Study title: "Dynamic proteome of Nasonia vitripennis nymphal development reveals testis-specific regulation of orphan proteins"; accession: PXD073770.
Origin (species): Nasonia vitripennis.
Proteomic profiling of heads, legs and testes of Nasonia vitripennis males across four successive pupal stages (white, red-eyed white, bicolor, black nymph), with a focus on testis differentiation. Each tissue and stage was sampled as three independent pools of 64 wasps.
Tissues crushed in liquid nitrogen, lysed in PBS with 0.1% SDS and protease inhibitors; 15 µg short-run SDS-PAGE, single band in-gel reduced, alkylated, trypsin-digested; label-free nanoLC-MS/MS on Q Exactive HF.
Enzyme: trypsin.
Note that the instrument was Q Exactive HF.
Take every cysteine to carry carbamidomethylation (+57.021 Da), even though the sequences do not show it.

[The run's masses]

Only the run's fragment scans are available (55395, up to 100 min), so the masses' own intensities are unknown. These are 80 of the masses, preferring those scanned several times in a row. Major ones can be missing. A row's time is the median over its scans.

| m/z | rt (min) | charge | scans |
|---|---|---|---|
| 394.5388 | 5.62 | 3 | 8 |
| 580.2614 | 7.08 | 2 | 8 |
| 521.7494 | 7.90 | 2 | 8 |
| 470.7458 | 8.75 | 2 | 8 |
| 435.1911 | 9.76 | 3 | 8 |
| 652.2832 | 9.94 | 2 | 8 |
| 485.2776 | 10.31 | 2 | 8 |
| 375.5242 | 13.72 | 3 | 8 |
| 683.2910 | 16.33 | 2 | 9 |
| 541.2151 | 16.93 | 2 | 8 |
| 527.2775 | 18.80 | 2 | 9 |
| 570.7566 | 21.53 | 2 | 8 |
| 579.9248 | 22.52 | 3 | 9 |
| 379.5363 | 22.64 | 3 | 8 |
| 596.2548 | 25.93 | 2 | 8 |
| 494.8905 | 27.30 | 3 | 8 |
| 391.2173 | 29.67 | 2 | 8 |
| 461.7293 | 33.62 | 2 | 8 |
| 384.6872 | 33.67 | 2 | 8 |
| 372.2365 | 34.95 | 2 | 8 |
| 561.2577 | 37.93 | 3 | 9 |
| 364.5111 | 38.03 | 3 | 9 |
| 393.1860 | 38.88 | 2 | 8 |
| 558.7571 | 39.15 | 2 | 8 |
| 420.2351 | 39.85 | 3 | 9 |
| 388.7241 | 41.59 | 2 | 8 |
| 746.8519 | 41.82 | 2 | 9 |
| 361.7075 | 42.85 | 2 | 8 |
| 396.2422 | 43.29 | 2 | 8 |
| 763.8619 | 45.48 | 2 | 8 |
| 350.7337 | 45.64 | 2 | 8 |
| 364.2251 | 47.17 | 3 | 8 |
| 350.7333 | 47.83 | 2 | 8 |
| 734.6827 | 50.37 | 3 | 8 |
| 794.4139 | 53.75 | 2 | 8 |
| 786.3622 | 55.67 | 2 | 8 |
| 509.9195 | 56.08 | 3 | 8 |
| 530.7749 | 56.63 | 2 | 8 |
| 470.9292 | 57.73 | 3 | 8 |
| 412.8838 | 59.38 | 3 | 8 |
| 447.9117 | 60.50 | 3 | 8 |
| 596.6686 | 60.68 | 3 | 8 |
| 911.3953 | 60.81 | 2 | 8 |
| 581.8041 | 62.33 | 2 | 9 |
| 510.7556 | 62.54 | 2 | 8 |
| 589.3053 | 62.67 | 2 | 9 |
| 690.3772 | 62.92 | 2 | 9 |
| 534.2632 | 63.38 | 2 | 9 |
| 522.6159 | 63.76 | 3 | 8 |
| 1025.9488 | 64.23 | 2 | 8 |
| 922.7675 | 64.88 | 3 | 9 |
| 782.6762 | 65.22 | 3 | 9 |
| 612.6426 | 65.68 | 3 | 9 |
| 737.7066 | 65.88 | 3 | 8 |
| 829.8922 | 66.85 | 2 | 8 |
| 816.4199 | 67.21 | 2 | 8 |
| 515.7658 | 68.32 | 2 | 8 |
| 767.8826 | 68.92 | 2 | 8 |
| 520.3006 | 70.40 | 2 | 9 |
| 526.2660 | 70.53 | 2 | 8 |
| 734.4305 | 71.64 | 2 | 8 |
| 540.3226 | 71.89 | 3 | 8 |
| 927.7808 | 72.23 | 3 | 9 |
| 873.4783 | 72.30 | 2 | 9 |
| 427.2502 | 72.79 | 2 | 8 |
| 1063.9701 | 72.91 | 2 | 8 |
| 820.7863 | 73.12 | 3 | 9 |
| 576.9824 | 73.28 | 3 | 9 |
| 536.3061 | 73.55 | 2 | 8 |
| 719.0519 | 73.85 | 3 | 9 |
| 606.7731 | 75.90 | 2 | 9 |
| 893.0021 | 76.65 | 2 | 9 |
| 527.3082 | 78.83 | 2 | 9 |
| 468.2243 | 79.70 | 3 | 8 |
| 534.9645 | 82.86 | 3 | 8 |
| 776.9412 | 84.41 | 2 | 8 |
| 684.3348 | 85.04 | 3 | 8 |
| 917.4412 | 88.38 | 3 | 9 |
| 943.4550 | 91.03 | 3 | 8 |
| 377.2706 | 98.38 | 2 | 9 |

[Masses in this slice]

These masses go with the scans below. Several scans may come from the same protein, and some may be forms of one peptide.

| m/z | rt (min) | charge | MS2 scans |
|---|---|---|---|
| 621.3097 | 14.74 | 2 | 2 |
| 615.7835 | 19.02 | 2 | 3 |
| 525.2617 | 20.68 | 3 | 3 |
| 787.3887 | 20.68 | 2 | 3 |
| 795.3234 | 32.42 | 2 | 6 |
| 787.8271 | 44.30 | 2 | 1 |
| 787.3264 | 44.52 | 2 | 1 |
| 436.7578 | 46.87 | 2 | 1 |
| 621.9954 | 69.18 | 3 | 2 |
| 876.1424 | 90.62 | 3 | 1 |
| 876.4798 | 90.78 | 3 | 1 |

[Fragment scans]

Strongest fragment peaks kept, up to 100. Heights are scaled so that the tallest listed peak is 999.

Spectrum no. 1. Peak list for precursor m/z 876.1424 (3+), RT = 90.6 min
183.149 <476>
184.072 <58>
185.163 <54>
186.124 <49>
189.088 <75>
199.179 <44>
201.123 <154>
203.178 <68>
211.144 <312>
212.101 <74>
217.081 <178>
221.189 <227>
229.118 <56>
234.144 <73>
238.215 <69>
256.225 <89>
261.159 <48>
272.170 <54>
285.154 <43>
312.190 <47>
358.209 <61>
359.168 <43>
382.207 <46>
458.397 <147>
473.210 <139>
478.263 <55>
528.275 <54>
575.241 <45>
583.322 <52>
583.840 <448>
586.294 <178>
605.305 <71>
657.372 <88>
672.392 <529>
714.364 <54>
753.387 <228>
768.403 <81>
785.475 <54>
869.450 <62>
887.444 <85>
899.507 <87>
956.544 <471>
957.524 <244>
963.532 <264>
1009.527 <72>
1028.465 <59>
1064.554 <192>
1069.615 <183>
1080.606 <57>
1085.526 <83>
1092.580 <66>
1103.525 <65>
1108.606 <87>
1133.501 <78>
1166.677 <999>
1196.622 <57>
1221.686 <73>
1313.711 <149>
Interpreted peaks:
mz,ion
234.14,y2 +SK
672.39,y6
785.48,y7 +L
899.51,y8 +N
956.54,y9 +G
1069.62,y10 +L
1166.68,y11 +P
583.84,y11++
657.37,y12++ +F
217.08,b2 +SE
575.24,b5 +PNF
1103.53,b10
1085.53,b10-H2O
189.09,a2
1313.71,precursor++
183.15,internal PL-CO
201.12,internal TV
211.14,internal PL
212.10,internal PN
229.12,internal ID
261.16,internal LF
285.15,internal LGN
312.19,internal TPL
358.21,internal PLF
359.17,internal PNF
382.21,internal PLGN
473.21,internal PNFN
586.29,internal PNFNI
Rank 1: SEPNFNITVTPLFPLGNLPIDLSK
Est. probability: 90%
From: AAA+ ATPase domain-containing protein (A0A7M7G1Z9)

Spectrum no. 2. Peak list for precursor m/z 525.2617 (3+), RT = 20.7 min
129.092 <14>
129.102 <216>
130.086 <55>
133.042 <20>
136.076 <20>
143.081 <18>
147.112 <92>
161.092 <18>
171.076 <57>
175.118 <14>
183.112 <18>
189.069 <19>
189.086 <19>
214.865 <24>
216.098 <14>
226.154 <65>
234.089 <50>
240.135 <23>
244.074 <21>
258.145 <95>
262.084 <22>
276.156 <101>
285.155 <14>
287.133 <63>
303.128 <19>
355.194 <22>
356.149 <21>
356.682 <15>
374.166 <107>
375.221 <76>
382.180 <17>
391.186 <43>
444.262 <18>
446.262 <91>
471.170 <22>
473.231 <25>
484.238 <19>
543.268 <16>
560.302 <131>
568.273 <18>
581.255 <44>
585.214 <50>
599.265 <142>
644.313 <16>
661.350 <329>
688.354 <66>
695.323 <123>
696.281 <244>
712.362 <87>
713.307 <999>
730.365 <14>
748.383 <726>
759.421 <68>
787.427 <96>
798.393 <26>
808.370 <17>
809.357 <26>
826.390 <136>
Interpreted peaks:
mz,ion
147.11,y1 +K
276.16,y2 +E
375.22,y3 +V
446.26,y4 +A
560.30,y5 +N
661.35,y6 +T
748.38,y7 +S
226.15,b2 +KP
355.19,b3 +E
484.24,b4 +E
599.27,b5 +D
713.31,b6 +N
826.39,b7 +I
129.10,y1-H2O
130.09,y1-NH3
258.15,y2-H2O
730.37,y7-H2O
581.26,b5-H2O
696.28,b6-NH3
798.39,a7
161.09,internal ST-CO
171.08,internal ST-H2O
189.09,internal ST
216.10,internal TN
285.16,internal NAV
287.13,internal TNA
303.13,internal STN
374.17,internal STNA
471.17,internal PEED
585.21,internal PEEDN
Rank 1: KPEEDNISTNAVEK
Est. probability: 99%
From: AAA+ ATPase domain-containing protein (A0A7M7G1Z9)

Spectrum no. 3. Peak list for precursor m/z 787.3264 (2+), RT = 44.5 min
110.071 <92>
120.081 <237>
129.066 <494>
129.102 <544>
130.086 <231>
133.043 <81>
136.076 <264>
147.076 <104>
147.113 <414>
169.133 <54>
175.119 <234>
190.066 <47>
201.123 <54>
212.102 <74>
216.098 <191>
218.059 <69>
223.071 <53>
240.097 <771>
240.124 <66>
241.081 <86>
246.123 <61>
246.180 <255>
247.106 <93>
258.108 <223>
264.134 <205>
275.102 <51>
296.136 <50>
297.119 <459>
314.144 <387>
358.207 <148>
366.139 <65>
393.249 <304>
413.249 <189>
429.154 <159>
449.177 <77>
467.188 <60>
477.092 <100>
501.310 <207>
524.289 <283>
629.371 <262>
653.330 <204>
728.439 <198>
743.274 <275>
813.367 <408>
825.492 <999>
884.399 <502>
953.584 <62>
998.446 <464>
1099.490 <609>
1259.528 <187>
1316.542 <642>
Interpreted peaks:
mz,ion
147.11,y1 +K
246.18,y2 +V
393.25,y3 +F
524.29,y4 +M
653.33,y5 +E
813.37,y6 +C
884.40,y7 +A
998.45,y8 +N
1099.49,y9 +T
1259.53,y10 +C
1316.54,y11 +G
258.11,b2 +EQ
129.10,y1-H2O
130.09,y1-NH3
240.10,b2-H2O
241.08,b2-NH3
297.12,b3-H2O
743.27,b7-H2O
190.07,internal GC-CO
216.10,internal TN
218.06,internal GC
120.08,immonium F
133.04,immonium C(cam)
Rank 1: EQGCTNACEMFVK
Est. probability: 99%
From: AAA+ ATPase domain-containing protein (A0A7M7G1Z9)

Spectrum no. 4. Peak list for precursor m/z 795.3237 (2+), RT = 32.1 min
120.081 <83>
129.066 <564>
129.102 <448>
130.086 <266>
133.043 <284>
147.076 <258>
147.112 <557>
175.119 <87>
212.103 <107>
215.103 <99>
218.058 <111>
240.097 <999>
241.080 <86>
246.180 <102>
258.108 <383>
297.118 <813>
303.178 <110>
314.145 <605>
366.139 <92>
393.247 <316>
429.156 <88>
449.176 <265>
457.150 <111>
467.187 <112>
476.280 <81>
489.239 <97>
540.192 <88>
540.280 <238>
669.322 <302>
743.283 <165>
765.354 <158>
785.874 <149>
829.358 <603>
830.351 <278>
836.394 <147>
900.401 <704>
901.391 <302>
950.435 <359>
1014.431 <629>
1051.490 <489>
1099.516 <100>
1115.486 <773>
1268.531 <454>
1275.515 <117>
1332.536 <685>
Against scan 3, the neutral mass is about 15.99 Da heavier. The peaks in common include that scan's b2, y1, y2 and y3. Shifted by that mass: scan 3's y4 to 540.28, y5 to 669.32, y6 to 829.36, y7 to 900.40, y8 to 1014.43.
Interpreted peaks:
mz,ion
147.11,y1 +K
246.18,y2 +V
393.25,y3 +F
540.28,y4 +M[Oxidation]
669.32,y5 +E
829.36,y6 +C
900.40,y7 +A
1014.43,y8 +N
1115.49,y9 +T
1275.52,y10 +C
1332.54,y11 +G
258.11,b2 +EQ
129.10,y1-H2O
130.09,y1-NH3
765.35,y6-CH4SO
836.39,y7-CH4SO
950.44,y8-CH4SO
1051.49,y9-CH4SO
1268.53,y11-CH4SO
240.10,b2-H2O
241.08,b2-NH3
297.12,b3-H2O
457.15,b4-H2O
743.28,b7-H2O
218.06,internal GC
120.08,immonium F
133.04,immonium C(cam)
Rank 1: EQGCTNACEM[Oxidation]FVK
Est. probability: 99%
From: AAA+ ATPase domain-containing protein (A0A7M7G1Z9)

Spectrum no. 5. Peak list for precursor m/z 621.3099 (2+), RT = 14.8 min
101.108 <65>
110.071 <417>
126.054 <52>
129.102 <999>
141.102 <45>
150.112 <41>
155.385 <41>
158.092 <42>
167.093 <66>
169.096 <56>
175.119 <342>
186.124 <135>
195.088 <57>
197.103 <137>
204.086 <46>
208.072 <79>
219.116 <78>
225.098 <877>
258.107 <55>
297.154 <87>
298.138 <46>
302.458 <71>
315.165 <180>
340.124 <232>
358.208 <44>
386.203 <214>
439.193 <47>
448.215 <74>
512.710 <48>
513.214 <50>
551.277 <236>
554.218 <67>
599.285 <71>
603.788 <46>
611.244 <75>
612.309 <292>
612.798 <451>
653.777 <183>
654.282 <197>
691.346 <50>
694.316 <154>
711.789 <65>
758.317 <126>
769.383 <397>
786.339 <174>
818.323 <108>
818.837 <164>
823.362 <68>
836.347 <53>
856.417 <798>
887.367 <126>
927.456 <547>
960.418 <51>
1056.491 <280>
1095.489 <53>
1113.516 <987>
Interpreted peaks:
mz,ion
175.12,y1 +R
551.28,y5
769.38,y7 +FA
856.42,y8 +S
927.46,y9 +A
1056.49,y10 +E
1113.52,y11 +G
186.12,b2 +KG
315.17,b3 +E
386.20,b4 +A
691.35,b7 +SFA
158.09,y1-NH3
169.10,b2-NH3
297.15,b3-H2O
298.14,b3-NH3
101.11,a1
358.21,a4
612.31,precursor-H2O++
612.80,precursor-NH3++
258.11,internal GEA
Rank 1: KGEASFASTTSR
Est. probability: 99%
From: AAA+ ATPase domain-containing protein (A0A7M7G1Z9)
Probable second peptide in the scan: SHDVDGPQHEYM[Oxidation]TGDR (3+), giving b2 225.10, b3 340.12, b4 439.19, y4 448.22, b5 554.22, b6 611.24, y6 758.32, b8 836.35

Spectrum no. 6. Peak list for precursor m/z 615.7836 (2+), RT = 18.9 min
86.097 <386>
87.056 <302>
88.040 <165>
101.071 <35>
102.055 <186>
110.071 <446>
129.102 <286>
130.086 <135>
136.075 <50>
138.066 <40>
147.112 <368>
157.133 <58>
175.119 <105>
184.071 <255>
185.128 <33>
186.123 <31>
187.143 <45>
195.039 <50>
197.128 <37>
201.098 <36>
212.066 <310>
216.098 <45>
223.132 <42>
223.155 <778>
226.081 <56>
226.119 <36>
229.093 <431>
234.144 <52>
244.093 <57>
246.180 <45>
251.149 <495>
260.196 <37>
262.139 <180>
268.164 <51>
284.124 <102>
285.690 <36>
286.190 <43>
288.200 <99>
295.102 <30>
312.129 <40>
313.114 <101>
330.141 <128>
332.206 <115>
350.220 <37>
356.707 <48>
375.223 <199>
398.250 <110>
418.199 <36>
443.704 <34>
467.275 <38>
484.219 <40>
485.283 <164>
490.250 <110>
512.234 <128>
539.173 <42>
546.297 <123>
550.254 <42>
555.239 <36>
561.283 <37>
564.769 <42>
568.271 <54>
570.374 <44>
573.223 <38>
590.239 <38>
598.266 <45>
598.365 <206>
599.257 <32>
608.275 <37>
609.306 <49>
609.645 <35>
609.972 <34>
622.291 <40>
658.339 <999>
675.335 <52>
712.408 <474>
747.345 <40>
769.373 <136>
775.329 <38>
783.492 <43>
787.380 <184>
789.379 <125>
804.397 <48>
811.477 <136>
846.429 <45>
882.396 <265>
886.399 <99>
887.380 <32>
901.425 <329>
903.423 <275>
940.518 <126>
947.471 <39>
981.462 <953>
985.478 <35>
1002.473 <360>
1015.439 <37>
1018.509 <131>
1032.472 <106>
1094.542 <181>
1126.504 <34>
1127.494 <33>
Interpreted peaks:
mz,ion
147.11,y1 +K
262.14,y2 +D
375.22,y3 +L
490.25,y4 +D
561.28,y5 +A
658.34,y6 +P
787.38,y7 +E
901.43,y8 +N
1002.47,y9 +T
229.09,b2 +NN
330.14,b3 +T
573.22,b5 +NE
129.10,y1-H2O
130.09,y1-NH3
769.37,y7-H2O
212.07,b2-NH3
312.13,b3-H2O
313.11,b3-NH3
87.06,a1
201.10,a2
284.12,internal PAD
512.23,internal PADLD
86.10,immonium L/I
88.04,immonium D
102.06,immonium E
Rank 1: NNTNEPADLDK
Est. probability: 99%
From: AAA+ ATPase domain-containing protein (A0A7M7G1Z9)
Probable second peptide in the scan: RLQSINVENNEENRK (3+), giving b3 398.25, b4 485.28, y4 546.30, b5 598.37, b6 712.41, y6 789.38, b7 811.48, y7 903.42, b8 940.52, y8 1032.47

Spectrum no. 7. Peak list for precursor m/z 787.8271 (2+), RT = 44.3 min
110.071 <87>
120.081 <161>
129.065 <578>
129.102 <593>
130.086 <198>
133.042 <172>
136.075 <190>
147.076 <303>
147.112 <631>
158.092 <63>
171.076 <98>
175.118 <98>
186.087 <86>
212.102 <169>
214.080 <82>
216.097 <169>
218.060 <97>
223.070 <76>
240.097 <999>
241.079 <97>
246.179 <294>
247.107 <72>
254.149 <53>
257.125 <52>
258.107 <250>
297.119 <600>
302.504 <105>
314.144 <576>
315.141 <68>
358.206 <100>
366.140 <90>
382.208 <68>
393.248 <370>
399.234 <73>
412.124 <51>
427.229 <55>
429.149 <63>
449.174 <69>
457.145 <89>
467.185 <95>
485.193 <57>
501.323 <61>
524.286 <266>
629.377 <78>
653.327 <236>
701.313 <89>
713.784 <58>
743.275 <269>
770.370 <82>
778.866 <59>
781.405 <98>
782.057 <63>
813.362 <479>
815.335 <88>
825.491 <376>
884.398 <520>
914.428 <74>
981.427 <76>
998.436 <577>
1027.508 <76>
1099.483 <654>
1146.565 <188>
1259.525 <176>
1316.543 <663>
Interpreted peaks:
mz,ion
147.11,y1 +K
246.18,y2 +V
393.25,y3 +F
524.29,y4 +M
653.33,y5 +E
813.36,y6 +C
884.40,y7 +A
998.44,y8 +N
1099.48,y9 +T
1259.53,y10 +C
1316.54,y11 +G
258.11,b2 +EQ
129.10,y1-H2O
130.09,y1-NH3
981.43,y8-NH3
240.10,b2-H2O
241.08,b2-NH3
297.12,b3-H2O
457.15,b4-H2O
743.28,b7-H2O
158.09,internal QG-CO
186.09,internal QG
216.10,internal TN
218.06,internal GC
120.08,immonium F
133.04,immonium C(cam)
Rank 1: EQGCTNACEMFVK selected as M+1
Est. probability: 99%
From: AAA+ ATPase domain-containing protein (A0A7M7G1Z9)

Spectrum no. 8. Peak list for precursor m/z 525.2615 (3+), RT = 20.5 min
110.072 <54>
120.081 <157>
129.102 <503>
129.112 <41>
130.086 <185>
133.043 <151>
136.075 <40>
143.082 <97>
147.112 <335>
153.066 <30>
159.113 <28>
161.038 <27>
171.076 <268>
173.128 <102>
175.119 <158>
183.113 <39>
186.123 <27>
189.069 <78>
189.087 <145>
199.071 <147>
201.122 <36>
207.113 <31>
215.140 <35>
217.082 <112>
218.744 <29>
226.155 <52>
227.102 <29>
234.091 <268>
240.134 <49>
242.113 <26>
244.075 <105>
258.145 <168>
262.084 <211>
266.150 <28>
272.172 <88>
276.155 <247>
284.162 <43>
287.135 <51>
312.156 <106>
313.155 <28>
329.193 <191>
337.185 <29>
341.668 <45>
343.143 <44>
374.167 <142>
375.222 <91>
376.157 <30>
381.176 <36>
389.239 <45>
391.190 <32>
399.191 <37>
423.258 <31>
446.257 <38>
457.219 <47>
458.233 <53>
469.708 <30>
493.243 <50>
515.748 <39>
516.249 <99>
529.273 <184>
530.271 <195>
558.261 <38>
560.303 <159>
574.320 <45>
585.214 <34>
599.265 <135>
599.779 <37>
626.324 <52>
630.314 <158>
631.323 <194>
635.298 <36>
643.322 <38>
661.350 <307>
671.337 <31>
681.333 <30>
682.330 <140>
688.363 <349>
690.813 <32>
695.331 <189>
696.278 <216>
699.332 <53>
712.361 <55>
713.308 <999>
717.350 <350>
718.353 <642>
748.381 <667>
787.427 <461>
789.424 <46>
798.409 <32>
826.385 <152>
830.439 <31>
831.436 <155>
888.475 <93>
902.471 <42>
The same precursor as scan 2 and at about the same time. The peaks in common include that scan's b7, y1, y2, y3, y4, y5, y6 and y7.
Interpreted peaks:
mz,ion
147.11,y1 +K
276.16,y2 +E
375.22,y3 +V
446.26,y4 +A
560.30,y5 +N
661.35,y6 +T
748.38,y7 +S
226.16,b2 +KP
599.27,b5 +EED
713.31,b6 +N
826.39,b7 +I
457.22,b8++ +S
129.10,y1-H2O
130.09,y1-NH3
258.15,y2-H2O
337.19,b3-H2O
696.28,b6-NH3
287.14,internal TNA
374.17,internal STNA
585.21,internal PEEDN
Rank 1: KPEEDNISTNAVEK
Est. probability: 99%
From: AAA+ ATPase domain-containing protein (A0A7M7G1Z9)

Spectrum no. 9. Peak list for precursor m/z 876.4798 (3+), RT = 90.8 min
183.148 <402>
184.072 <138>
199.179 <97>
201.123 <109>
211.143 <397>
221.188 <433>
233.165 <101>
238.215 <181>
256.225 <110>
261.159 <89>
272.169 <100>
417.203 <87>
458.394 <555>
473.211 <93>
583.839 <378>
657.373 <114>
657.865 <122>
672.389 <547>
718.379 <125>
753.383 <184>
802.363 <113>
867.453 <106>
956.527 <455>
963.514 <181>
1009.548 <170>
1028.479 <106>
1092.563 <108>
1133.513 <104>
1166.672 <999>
Interpreted peaks:
mz,ion
672.39,y6
956.53,y9 +GNL
1166.67,y11 +PL
583.84,y11++
657.37,y12++ +F
802.36,b7
473.21,internal PNFN
Rank 1: SEPNFNITVTPLFPLGNLPIDLSK selected as M+1
Est. probability: 60%
From: AAA+ ATPase domain-containing protein (A0A7M7G1Z9), if the peptide is right

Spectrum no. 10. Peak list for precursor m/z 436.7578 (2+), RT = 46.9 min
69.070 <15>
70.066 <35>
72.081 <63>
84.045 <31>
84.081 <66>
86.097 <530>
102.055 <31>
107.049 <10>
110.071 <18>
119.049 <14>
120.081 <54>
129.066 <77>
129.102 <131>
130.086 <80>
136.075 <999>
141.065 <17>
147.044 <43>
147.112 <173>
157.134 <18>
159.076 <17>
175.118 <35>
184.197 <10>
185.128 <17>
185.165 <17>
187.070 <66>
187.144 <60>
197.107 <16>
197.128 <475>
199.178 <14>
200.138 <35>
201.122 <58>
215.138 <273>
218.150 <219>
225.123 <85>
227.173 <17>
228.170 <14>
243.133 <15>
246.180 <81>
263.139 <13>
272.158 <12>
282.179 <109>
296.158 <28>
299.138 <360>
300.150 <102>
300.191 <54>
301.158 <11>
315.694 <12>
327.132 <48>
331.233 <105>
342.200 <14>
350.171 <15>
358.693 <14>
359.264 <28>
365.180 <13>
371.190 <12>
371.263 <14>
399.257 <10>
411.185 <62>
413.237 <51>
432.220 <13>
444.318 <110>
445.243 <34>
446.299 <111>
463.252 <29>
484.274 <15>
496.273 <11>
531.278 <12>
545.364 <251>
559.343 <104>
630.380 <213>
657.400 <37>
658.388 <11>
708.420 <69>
Interpreted peaks:
mz,ion
147.11,y1 +K
218.15,y2 +A
331.23,y3 +I
444.32,y4 +I
559.34,y5 +D
630.38,y6 +A
315.69,y6++
243.13,b2 +EI
129.10,y1-H2O
130.09,y1-NH3
200.14,y2-H2O
201.12,y2-NH3
225.12,b2-H2O
296.16,b3-H2O
411.19,b4-H2O
102.06,a1
215.14,a2
342.20,internal DII
413.24,internal IADI
84.05,immonium E-H2O
84.08,immonium K-NH3
86.10,immonium L/I
Rank 1: EIADIIAK
Est. probability: 95%
From: AAA+ ATPase domain-containing protein (A0A7M7G1Z9)

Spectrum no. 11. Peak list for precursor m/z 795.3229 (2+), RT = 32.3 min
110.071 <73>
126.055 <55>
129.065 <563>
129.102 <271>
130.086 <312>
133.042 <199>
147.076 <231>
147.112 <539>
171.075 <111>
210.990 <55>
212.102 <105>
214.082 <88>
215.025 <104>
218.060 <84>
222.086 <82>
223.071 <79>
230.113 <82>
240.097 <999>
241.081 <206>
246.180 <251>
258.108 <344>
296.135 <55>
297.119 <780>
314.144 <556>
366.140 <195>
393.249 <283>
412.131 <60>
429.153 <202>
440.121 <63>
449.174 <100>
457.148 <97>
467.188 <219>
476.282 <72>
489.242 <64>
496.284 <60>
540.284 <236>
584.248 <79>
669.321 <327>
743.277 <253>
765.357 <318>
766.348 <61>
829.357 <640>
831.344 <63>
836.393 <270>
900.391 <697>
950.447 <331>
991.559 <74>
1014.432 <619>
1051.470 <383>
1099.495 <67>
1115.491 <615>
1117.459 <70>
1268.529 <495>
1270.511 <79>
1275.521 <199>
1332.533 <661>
The same precursor as scan 4 and at about the same time. Shared peaks include that scan's y4, y5, y6, y7, y8, y9, y10 and y11.
Interpreted peaks:
mz,ion
147.11,y1 +K
246.18,y2 +V
393.25,y3 +F
540.28,y4 +M[Oxidation]
669.32,y5 +E
829.36,y6 +C
900.39,y7 +A
1014.43,y8 +N
1115.49,y9 +T
1275.52,y10 +C
1332.53,y11 +G
258.11,b2 +EQ
129.10,y1-H2O
130.09,y1-NH3
476.28,y4-CH4SO
765.36,y6-CH4SO
836.39,y7-CH4SO
1268.53,y11-CH4SO
240.10,b2-H2O
241.08,b2-NH3
297.12,b3-H2O
457.15,b4-H2O
743.28,b7-H2O
230.11,a2
218.06,internal GC
133.04,immonium C(cam)
Rank 1: EQGCTNACEM[Oxidation]FVK
Est. probability: 99%
From: AAA+ ATPase domain-containing protein (A0A7M7G1Z9)

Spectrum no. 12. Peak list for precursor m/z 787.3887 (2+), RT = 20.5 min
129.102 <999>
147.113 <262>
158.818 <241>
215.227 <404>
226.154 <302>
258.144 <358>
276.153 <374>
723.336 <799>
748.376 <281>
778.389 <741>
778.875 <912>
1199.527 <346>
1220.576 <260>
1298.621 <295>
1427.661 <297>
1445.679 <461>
The same neutral mass as scan 8, in a different charge state and at about the same time. Shared peaks include that scan's b2, y1, y2 and y7.
Interpreted peaks:
mz,ion
147.11,y1 +K
276.15,y2 +E
748.38,y7
1445.68,y13
723.34,y13++
226.15,b2 +KP
1298.62,b12
1427.66,b13 +E
129.10,y1-H2O
258.14,y2-H2O
778.39,precursor-H2O++
778.88,precursor-NH3++
Rank 1: KPEEDNISTNAVEK
Est. probability: 90%
From: AAA+ ATPase domain-containing protein (A0A7M7G1Z9)

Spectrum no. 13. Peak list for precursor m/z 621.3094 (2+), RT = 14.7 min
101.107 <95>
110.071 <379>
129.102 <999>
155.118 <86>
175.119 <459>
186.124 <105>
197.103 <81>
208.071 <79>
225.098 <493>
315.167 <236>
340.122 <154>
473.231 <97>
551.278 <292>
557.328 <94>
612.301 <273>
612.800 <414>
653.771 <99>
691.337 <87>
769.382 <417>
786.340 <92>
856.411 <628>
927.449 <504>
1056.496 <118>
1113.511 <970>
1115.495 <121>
The same precursor as scan 5 and at about the same time. Shared peaks include scan 5's b7, y1, y5, y7, y8, y9, y10 and y11.
Interpreted peaks:
mz,ion
175.12,y1 +R
551.28,y5
769.38,y7 +FA
856.41,y8 +S
927.45,y9 +A
1056.50,y10 +E
1113.51,y11 +G
186.12,b2 +KG
315.17,b3 +E
473.23,b5 +AS
691.34,b7 +FA
101.11,a1
612.30,precursor-H2O++
612.80,precursor-NH3++
Rank 1: KGEASFASTTSR
Est. probability: 99%
From: AAA+ ATPase domain-containing protein (A0A7M7G1Z9)

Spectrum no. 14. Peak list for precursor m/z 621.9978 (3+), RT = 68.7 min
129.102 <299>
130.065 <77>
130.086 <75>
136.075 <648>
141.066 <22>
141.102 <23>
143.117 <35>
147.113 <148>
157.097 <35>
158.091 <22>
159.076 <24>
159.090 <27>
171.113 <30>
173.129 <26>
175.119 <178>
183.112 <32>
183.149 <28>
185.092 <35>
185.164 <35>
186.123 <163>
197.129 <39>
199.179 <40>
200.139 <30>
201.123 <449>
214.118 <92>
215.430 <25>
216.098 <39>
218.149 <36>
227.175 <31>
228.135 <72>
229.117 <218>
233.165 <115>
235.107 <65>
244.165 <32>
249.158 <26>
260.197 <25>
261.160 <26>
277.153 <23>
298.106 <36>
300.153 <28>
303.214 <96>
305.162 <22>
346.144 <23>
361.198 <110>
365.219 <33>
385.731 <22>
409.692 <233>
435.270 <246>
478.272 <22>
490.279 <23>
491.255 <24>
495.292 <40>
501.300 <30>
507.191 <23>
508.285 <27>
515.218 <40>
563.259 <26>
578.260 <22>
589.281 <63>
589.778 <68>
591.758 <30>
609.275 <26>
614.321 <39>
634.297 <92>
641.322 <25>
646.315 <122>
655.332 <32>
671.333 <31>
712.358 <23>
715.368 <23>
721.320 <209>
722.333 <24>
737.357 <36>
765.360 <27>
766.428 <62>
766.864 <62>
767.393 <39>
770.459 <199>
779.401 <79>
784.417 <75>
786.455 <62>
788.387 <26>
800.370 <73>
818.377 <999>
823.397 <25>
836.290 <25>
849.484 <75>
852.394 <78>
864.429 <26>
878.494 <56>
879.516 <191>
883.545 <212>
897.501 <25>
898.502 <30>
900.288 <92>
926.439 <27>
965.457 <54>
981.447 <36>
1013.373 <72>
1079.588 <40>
Interpreted peaks:
mz,ion
175.12,y1 +R
361.20,y2 +W
634.30,y5 +GSE
721.32,y6 +S
818.38,y7 +P
409.69,y7++
981.45,y8 +Y
261.16,b2 +FL
770.46,b7
385.73,b7++
883.55,b8 +L
158.09,y1-NH3
800.37,y7-H2O
186.12,b3-H2O++
233.17,a2
143.12,internal LG-CO
157.10,internal PS-CO
171.11,internal LG
185.09,internal PS
200.14,internal NL-CO
228.14,internal NL
249.16,internal LY-CO
277.15,internal LY
495.29,internal PLGNL
136.08,immonium Y
159.09,immonium W
Rank 1: FLKPLGNLYPSGSEWR
Est. probability: 99%
From: AAA+ ATPase domain-containing protein (A0A7M7G1Z9)

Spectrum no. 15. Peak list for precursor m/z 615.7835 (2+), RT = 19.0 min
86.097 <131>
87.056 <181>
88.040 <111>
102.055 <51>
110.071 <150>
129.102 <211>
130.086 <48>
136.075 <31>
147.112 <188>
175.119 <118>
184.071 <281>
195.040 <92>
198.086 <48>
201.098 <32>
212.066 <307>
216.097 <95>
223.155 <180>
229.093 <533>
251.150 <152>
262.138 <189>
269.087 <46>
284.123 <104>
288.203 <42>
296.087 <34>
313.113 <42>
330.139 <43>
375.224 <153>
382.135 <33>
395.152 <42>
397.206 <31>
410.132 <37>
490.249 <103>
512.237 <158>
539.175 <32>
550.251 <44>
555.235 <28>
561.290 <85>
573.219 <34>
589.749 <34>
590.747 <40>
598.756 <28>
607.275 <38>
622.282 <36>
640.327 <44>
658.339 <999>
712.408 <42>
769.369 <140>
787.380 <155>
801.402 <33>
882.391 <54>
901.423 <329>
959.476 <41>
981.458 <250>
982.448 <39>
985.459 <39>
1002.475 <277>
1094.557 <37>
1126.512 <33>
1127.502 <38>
The same precursor as scan 6 and at about the same time. Shared peaks include scan 6's y2, y3, y4, y5, y6, y7, y8 and y9.
Interpreted peaks:
mz,ion
147.11,y1 +K
262.14,y2 +D
375.22,y3 +L
490.25,y4 +D
561.29,y5 +A
658.34,y6 +P
787.38,y7 +E
901.42,y8 +N
1002.48,y9 +T
229.09,b2 +NN
330.14,b3 +T
573.22,b5 +NE
129.10,y1-H2O
130.09,y1-NH3
640.33,y6-H2O
769.37,y7-H2O
550.25,y10-NH3++
212.07,b2-NH3
313.11,b3-NH3
87.06,a1
201.10,a2
607.28,precursor-NH3++
198.09,internal NT-H2O
216.10,internal NT
284.12,internal PAD
397.21,internal PADL
512.24,internal PADLD
86.10,immonium L/I
88.04,immonium D
102.06,immonium E
Rank 1: NNTNEPADLDK
Est. probability: 99%
From: AAA+ ATPase domain-containing protein (A0A7M7G1Z9)

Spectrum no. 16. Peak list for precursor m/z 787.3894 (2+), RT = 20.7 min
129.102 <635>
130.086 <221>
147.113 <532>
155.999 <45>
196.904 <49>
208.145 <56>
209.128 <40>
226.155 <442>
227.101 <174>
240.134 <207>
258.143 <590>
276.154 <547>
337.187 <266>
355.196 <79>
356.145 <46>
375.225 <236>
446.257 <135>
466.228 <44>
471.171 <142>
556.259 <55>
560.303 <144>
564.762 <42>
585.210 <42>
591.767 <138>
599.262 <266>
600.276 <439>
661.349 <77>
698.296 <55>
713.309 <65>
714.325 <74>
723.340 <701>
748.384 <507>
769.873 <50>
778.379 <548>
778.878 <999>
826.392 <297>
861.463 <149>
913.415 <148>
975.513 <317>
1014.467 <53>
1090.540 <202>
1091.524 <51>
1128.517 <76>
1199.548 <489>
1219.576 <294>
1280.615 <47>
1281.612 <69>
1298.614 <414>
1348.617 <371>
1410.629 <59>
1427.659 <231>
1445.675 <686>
Same neutral mass as scan 2, at another charge and at about the same time. Shared peaks include scan 2's b7, y1, y2, y3, y4, y5, y6 and y7.
Interpreted peaks:
mz,ion
147.11,y1 +K
276.15,y2 +E
375.23,y3 +V
446.26,y4 +A
560.30,y5 +N
661.35,y6 +T
748.38,y7 +S
861.46,y8 +I
975.51,y9 +N
1090.54,y10 +D
1219.58,y11 +E
1348.62,y12 +E
1445.68,y13 +P
723.34,y13++
226.16,b2 +KP
355.20,b3 +E
599.26,b5 +ED
713.31,b6 +N
826.39,b7 +I
913.42,b8 +S
1014.47,b9 +T
1128.52,b10 +N
564.76,b10++
1199.55,b11 +A
600.28,b11++
1298.61,b12 +V
1427.66,b13 +E
714.33,b13++
129.10,y1-H2O
130.09,y1-NH3
258.14,y2-H2O
208.15,b2-H2O
209.13,b2-NH3
337.19,b3-H2O
466.23,b4-H2O
591.77,b11-NH3++
1280.62,b12-H2O
1281.61,b12-NH3
1410.63,b13-NH3
778.38,precursor-H2O++
778.88,precursor-NH3++
227.10,internal PE
356.15,internal PEE
471.17,internal PEED
585.21,internal PEEDN
698.30,internal PEEDNI
Rank 1: KPEEDNISTNAVEK
Est. probability: 99%
From: AAA+ ATPase domain-containing protein (A0A7M7G1Z9)

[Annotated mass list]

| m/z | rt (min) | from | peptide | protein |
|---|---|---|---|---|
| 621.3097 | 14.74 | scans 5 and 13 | KGEASFASTTSR | AAA+ ATPase domain-containing protein (A0A7M7G1Z9) |
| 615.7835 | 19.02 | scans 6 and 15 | NNTNEPADLDK | AAA+ ATPase domain-containing protein (A0A7M7G1Z9) |
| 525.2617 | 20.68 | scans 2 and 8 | KPEEDNISTNAVEK | AAA+ ATPase domain-containing protein (A0A7M7G1Z9) |
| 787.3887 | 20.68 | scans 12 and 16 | KPEEDNISTNAVEK | AAA+ ATPase domain-containing protein (A0A7M7G1Z9) |
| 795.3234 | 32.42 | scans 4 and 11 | EQGCTNACEM[Oxidation]FVK | AAA+ ATPase domain-containing protein (A0A7M7G1Z9) |
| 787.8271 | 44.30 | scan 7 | EQGCTNACEMFVK selected as M+1 | AAA+ ATPase domain-containing protein (A0A7M7G1Z9) |
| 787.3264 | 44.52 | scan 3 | EQGCTNACEMFVK | AAA+ ATPase domain-containing protein (A0A7M7G1Z9) |
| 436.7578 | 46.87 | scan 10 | EIADIIAK | AAA+ ATPase domain-containing protein (A0A7M7G1Z9) |
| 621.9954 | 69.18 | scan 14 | FLKPLGNLYPSGSEWR | AAA+ ATPase domain-containing protein (A0A7M7G1Z9) |
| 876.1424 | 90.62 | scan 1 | SEPNFNITVTPLFPLGNLPIDLSK | AAA+ ATPase domain-containing protein (A0A7M7G1Z9) |
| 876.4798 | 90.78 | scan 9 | SEPNFNITVTPLFPLGNLPIDLSK selected as M+1 (uncertain) | AAA+ ATPase domain-containing protein (A0A7M7G1Z9), if the peptide is right |

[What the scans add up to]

- Scans 1, 2, 3, 4, 5, 6, 7, 8, 10, 11, 12, 13, 14, 15 and 16: 7 peptides of AAA+ ATPase domain-containing protein (A0A7M7G1Z9). These scans cover residues 42-54, 94-105, 119-132 and 141-199 of its 576 residues. Scan 9 may belong here too.